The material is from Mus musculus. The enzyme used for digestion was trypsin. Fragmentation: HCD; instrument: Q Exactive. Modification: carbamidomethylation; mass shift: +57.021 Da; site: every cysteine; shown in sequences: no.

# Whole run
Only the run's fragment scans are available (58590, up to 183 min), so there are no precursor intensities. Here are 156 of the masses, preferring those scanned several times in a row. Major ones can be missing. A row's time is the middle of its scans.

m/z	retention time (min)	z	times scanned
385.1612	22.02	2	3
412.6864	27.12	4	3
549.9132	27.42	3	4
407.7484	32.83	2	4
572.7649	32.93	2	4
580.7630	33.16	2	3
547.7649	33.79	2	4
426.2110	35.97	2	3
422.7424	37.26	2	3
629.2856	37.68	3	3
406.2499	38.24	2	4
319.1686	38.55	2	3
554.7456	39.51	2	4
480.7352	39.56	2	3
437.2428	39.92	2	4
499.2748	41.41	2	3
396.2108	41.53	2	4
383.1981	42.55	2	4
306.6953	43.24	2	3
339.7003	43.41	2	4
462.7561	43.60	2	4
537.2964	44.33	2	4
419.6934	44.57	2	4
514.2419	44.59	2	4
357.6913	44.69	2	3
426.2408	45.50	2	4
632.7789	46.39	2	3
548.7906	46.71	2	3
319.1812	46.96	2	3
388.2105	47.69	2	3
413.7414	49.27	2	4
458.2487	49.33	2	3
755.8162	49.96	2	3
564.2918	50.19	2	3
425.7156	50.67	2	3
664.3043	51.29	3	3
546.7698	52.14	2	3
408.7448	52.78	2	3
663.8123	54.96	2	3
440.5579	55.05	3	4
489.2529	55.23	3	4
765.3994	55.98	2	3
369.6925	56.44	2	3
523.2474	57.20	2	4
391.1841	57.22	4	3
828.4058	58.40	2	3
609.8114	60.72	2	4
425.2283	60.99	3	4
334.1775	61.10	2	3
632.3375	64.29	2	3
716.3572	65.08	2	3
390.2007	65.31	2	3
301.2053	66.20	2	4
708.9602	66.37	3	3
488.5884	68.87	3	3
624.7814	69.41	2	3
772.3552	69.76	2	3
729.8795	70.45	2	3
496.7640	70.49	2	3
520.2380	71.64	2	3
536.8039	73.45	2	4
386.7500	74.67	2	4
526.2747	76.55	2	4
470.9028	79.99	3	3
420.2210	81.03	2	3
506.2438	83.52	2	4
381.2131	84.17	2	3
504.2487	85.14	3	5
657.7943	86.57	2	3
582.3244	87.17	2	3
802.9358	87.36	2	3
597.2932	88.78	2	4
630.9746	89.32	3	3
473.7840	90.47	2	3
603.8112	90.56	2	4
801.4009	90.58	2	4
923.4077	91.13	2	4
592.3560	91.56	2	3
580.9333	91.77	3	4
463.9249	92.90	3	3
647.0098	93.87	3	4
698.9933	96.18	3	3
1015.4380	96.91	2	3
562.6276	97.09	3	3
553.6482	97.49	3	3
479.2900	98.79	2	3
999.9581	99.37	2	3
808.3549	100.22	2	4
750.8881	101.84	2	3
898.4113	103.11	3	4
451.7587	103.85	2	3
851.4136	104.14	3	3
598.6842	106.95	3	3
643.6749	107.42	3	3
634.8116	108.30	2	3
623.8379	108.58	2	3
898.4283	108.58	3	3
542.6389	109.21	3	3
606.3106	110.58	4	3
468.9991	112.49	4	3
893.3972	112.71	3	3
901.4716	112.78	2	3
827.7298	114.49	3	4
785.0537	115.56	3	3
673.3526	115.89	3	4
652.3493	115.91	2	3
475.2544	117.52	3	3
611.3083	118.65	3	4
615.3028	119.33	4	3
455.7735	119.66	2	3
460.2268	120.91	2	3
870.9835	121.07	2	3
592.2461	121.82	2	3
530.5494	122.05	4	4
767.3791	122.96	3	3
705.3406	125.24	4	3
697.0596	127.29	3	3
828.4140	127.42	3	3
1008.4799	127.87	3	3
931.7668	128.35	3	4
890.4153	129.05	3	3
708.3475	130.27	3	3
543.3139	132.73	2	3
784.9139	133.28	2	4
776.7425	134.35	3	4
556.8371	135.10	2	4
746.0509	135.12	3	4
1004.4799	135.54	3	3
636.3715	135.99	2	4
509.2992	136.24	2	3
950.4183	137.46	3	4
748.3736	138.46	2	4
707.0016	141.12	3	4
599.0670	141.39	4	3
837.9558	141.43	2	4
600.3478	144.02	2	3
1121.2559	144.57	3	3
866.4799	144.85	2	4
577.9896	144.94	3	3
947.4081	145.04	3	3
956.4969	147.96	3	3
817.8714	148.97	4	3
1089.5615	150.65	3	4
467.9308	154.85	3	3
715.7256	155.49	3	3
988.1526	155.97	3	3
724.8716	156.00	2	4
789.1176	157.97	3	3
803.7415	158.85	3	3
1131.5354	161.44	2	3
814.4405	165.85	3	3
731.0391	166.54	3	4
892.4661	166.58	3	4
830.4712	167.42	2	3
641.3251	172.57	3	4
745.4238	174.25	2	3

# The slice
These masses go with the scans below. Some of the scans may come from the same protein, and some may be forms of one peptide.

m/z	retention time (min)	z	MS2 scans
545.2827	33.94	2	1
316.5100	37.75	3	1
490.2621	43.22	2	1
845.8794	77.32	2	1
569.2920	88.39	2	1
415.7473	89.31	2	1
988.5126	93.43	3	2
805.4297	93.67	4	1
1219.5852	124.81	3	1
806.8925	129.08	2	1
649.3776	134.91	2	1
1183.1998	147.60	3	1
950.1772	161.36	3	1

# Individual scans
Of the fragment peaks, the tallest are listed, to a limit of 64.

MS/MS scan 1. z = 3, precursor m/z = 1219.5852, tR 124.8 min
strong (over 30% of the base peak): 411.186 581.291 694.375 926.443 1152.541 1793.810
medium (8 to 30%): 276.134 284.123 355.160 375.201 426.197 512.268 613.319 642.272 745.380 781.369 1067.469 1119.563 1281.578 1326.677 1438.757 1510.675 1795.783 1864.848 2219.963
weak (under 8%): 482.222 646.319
Peak labels: 512.268 -> y4; 613.319 -> y5; 926.443 -> y8; 1152.541 -> y10; 1281.578 -> y11; 1510.675 -> y13; 1793.810 -> y16; 1864.848 -> y17; 276.134 -> b2; 375.201 -> b3; 745.380 -> b7; 1438.757 -> b14; 284.123 -> internal PAD; 355.160 -> internal PQE; 411.186 -> internal PPTD; 426.197 -> internal PQEA; 482.222 -> internal PPTDA; 581.291 -> internal PPTDAV; 642.272 -> internal PADTQE
Best candidate: FQVAVEAPPTDAVLPQEAPADTQEPEPTDTTTYK 0.90

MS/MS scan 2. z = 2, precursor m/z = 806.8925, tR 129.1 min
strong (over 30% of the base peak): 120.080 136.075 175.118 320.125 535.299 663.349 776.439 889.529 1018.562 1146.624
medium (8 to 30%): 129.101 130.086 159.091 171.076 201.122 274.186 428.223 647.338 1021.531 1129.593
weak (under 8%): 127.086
Peak labels: 175.118 -> y1; 274.186 -> y2; 535.299 -> y4; 663.349 -> y5; 776.439 -> y6; 889.529 -> y7; 1018.562 -> y8; 1146.624 -> y9; 647.338 -> y10 2+; 320.125 -> b3; 1129.593 -> y9-NH3; 120.080 -> F immonium
Best candidate: FGDM[+15.9949]QEIIQNFVR 0.99

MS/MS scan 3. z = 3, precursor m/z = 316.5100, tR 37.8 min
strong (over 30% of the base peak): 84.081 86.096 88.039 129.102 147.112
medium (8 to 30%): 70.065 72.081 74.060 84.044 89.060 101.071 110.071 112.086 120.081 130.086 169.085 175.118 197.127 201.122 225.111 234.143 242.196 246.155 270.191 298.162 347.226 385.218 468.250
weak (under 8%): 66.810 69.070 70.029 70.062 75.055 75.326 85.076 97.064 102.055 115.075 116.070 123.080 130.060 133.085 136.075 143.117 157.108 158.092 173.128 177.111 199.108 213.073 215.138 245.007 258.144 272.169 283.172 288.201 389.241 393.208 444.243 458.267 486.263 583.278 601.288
Peak labels: 147.112 -> y1; 74.060 -> y1 2+; 234.143 -> y2; 347.226 -> y3; 270.191 -> b2; 385.218 -> b3; 486.263 -> b4; 601.288 -> b5; 129.102 -> y1-H2O; 130.086 -> y1-NH3; 444.243 -> y4-H2O; 468.250 -> b4-H2O; 583.278 -> b5-H2O; 242.196 -> a2; 458.267 -> a4; 84.081 -> K-NH3 immonium; 86.096 -> L/I immonium; 88.039 -> D immonium; 112.086 -> R-NH3 immonium
Best candidate: RIDTDLSK 0.99

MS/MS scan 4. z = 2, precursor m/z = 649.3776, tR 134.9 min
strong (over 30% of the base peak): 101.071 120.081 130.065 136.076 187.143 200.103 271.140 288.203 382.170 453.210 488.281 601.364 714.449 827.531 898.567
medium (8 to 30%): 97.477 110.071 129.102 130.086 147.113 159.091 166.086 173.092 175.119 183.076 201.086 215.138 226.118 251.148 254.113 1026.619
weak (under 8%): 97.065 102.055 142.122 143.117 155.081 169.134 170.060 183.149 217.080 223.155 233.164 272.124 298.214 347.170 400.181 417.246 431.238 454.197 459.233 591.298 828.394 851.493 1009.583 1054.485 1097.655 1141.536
Peak labels: 175.119 -> y1; 288.203 -> y2; 417.246 -> y3; 488.281 -> y4; 601.364 -> y5; 714.449 -> y6; 827.531 -> y7; 898.567 -> y8; 1026.619 -> y9; 1097.655 -> y10; 201.086 -> b2; 272.124 -> b3; 400.181 -> b4; 183.076 -> b2-H2O; 254.113 -> b3-H2O; 382.170 -> b4-H2O; 453.210 -> b5-H2O; 454.197 -> b5-NH3; 102.055 -> a1; 173.092 -> a2; 200.103 -> internal AQ; 271.140 -> internal AAQ; 298.214 -> internal ALL; 101.071 -> Q immonium
Best candidate: EAAQALLLAELR 0.99

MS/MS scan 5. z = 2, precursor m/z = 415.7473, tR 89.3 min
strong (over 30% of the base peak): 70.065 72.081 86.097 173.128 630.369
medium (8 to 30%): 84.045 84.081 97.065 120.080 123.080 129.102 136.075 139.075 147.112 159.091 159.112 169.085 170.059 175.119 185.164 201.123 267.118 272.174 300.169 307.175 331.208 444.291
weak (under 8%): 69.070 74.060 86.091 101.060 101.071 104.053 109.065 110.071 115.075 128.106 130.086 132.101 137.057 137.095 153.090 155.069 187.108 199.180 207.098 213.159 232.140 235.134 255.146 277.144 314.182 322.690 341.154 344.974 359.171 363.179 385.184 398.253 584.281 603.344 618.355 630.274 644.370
Peak labels: 175.119 -> y1; 232.140 -> y2; 331.208 -> y3; 444.291 -> y4; 630.369 -> y5; 201.123 -> b2; 314.182 -> y3-NH3; 307.175 -> y5-NH3 2+; 74.060 -> a1; 173.128 -> a2; 185.164 -> internal IV-CO; 213.159 -> internal IV; 272.174 -> internal WI-CO; 300.169 -> internal WI; 72.081 -> V immonium; 86.097 -> L/I immonium; 159.091 -> W immonium
Best candidate: TVWIVGR 0.99

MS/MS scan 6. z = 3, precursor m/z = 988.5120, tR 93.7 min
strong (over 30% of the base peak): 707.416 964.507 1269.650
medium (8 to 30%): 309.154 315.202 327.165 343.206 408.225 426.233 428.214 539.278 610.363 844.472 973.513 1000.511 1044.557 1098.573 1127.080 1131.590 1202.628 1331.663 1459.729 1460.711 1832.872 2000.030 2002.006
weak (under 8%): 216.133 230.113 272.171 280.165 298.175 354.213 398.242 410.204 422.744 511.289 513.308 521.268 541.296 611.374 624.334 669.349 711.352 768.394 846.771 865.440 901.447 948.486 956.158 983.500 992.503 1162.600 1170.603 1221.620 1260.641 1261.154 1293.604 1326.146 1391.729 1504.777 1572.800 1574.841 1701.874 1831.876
Peak labels: 272.171 -> y2; 343.206 -> y3; 513.308 -> y5; 610.363 -> y6; 707.416 -> y7; 354.213 -> y7 2+; 844.472 -> y8; 422.744 -> y8 2+; 973.513 -> y9; 1044.557 -> y10; 1131.590 -> y11; 1202.628 -> y12; 1331.663 -> y13; 1459.729 -> y14; 1572.800 -> y15; 901.447 -> y17 2+; 2000.030 -> y19; 1000.511 -> y19 2+; 1098.573 -> y21 2+; 1127.080 -> y22 2+; 1170.603 -> y23 2+; 1269.650 -> y25 2+; 298.175 -> b3; 426.233 -> b4; 624.334 -> b6; 768.394 -> b8; 865.440 -> b9; 964.507 -> b10; 1162.600 -> b12; 1391.729 -> b14; 1504.777 -> b15; 1260.641 -> y25-H2O 2+; 1261.154 -> y25-NH3 2+; 280.165 -> b3-H2O; 408.225 -> b4-H2O; 398.242 -> a4; 230.113 -> internal TQ; 309.154 -> internal PTQ-H2O; 327.165 -> internal PTQ; 428.214 -> internal TQPT; 539.278 -> internal PTSGPV; 541.296 -> internal PTTQI
Best candidate: VPTQPTSGPVPTTQIQEASAEHPPAVAPR 0.99

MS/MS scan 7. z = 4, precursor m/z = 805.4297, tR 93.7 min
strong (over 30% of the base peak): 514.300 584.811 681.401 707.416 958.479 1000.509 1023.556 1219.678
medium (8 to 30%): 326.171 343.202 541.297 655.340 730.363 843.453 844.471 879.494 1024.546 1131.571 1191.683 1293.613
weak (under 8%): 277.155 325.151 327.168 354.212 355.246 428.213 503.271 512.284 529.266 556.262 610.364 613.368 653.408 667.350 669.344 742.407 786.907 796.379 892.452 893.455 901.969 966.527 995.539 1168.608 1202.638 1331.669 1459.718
Against scan 6, the neutral mass is about 255.18 Da heavier. The peaks in common include that scan's y7, y7 2+, y8, y11, y12, y13, y14 and y19 2+. Shifted by that mass: that scan's b4 to 681.401 (b6 here), b6 to 879.494 (b8 here), b8 to 1023.556 (b10 here), b10 to 1219.678 (b12 here).
Peak labels: 610.364 -> y6; 707.416 -> y7; 354.212 -> y7 2+; 844.471 -> y8; 1131.571 -> y11; 1202.638 -> y12; 1331.669 -> y13; 1459.718 -> y14; 730.363 -> y14 2+; 786.907 -> y15 2+; 1000.509 -> y19 2+; 667.350 -> y19 3+; 355.246 -> b3; 681.401 -> b6; 879.494 -> b8; 966.527 -> b9; 1023.556 -> b10; 512.284 -> b10 2+; 1219.678 -> b12; 892.452 -> y17-H2O 2+; 503.271 -> b10-H2O 2+; 653.408 -> a6; 1191.683 -> a12; 428.213 -> internal TQPT; 541.297 -> internal PTTQI
Best candidate: VRVPTQPTSGPVPTTQIQEASAEHPPAVAPR 0.90

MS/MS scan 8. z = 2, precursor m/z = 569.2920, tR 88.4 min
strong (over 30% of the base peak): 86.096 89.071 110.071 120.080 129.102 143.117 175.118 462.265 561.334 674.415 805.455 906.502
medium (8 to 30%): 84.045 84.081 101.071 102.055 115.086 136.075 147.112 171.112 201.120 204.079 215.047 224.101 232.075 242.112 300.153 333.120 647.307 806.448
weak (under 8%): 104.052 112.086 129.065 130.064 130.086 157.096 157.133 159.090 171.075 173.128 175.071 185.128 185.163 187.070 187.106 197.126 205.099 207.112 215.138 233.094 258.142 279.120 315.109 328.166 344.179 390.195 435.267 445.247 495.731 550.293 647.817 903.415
Peak labels: none
Best candidate: no reliable match

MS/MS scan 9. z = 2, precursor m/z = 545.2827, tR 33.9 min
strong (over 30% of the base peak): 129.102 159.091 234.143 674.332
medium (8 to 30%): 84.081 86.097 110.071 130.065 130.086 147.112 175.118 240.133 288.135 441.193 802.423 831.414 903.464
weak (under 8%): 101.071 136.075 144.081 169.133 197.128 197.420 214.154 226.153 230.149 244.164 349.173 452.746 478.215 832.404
Peak labels: 147.112 -> y1; 234.143 -> y2; 349.173 -> y3; 478.215 -> y4; 674.332 -> y6; 802.423 -> y7; 903.464 -> y8; 288.135 -> b2; 129.102 -> y1-H2O; 130.086 -> y1-NH3; 169.133 -> internal PV-CO; 197.128 -> internal PV; 226.153 -> internal KP; 230.149 -> internal TK; 441.193 -> internal PVED; 84.081 -> K-NH3 immonium; 159.091 -> W immonium
Best candidate: WTKPVEDSK 0.99

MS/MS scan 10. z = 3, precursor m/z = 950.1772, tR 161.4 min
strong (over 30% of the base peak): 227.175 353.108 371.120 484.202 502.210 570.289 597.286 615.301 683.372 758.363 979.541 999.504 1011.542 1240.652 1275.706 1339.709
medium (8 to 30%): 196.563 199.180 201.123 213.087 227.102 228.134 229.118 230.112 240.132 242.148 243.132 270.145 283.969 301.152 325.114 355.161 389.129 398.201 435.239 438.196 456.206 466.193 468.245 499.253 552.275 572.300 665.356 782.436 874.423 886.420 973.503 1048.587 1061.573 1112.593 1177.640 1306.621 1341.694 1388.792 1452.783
Peak labels: 435.239 -> y3; 572.300 -> y4; 758.363 -> y6; 886.420 -> y7; 999.504 -> y8; 1112.593 -> y9; 1240.652 -> y10; 1339.709 -> y11; 1452.783 -> y12; 1011.542 -> y18 2+; 389.129 -> b4; 502.210 -> b5; 615.301 -> b6; 1048.587 -> y9-CH4SO; 1388.792 -> y12-CH4SO; 979.541 -> y18-CH4SO 2+; 371.120 -> b4-H2O; 484.202 -> b5-H2O; 597.286 -> b6-H2O; 199.180 -> internal II-CO; 201.123 -> internal SI; 227.175 -> internal II; 228.134 -> internal VQ; 230.112 -> internal TQ; 242.148 -> internal QL; 270.145 -> internal PAT; 301.152 -> internal ATQ; 398.201 -> internal PATQ; 499.253 -> internal PATQT; 570.289 -> internal PATQTA
Best candidate: EDGSIIIVPATQTAIVQLLQGEHM[+15.9949]LR 0.99

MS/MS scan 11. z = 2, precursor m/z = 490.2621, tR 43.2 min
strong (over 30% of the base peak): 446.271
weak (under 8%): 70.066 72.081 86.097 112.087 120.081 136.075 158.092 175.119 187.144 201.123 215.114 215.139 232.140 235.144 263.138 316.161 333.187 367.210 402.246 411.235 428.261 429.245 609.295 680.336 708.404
Peak labels: none
Best candidate: no confident match

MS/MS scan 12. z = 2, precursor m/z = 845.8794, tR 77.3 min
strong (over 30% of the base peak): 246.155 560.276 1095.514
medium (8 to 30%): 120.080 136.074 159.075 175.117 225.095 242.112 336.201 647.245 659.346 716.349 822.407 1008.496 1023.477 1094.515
Peak labels: none
Best candidate: no reliable match

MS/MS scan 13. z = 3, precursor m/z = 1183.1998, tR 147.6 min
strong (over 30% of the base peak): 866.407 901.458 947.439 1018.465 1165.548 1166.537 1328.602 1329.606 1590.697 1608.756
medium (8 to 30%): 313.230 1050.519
Peak labels: 947.439 -> y8; 1018.465 -> y9; 1165.548 -> y10; 1608.756 -> y14; 866.407 -> b8; 1050.519 -> b10; 1328.602 -> b12; 1329.606 -> b12 iso1
Best candidate: SIAEQAHELAYDPN[+0.9840]YM[+15.9949]SPFAQFACDNGLNVR at M+2 0.35 or SIAEQAHELAYDPNYM[+15.9949]SPFAQFACDNGLNVR at M+3 0.25
Deamidation and a 13C precursor both add about 1 Da.

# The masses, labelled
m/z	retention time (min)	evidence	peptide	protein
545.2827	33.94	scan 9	WTKPVEDSK	Ndufv3
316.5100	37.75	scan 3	RIDTDLSK	Sdhb
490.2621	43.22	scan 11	unknown	-
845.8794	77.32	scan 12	unknown	-
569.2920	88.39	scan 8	unknown	-
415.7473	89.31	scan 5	TVWIVGR	Fdxr
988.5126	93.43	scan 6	VPTQPTSGPVPTTQIQEASAEHPPAVAPR	Ndufv3
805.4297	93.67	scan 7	VRVPTQPTSGPVPTTQIQEASAEHPPAVAPR	Ndufv3
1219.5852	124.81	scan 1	FQVAVEAPPTDAVLPQEAPADTQEPEPTDTTTYK	Ndufv3
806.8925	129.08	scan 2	FGDM[+15.9949]QEIIQNFVR	Ndrg2
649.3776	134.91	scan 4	EAAQALLLAELR	Wdr7
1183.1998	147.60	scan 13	SIAEQAHELAYDPN[+0.9840]YM[+15.9949]SPFAQFACDNGLNVR at M+2 (only a guess)	Pptc7, if the peptide is right
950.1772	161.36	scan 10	EDGSIIIVPATQTAIVQLLQGEHM[+15.9949]LR	Wdr7

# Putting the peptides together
- Scans 1, 6, 7 and 9: 4 peptides of NADH:ubiquinone oxidoreductase core subunit V3 (Ndufv3, Q3U422). These scans cover residues 232-240, 295-325 and 399-432 of its 468 residues.
- Scans 4 and 10: 2 peptides of WD repeat-containing protein 7 (Wdr7, Q920I9). These scans cover residues 426-451 and 1024-1035 of its 1489 residues.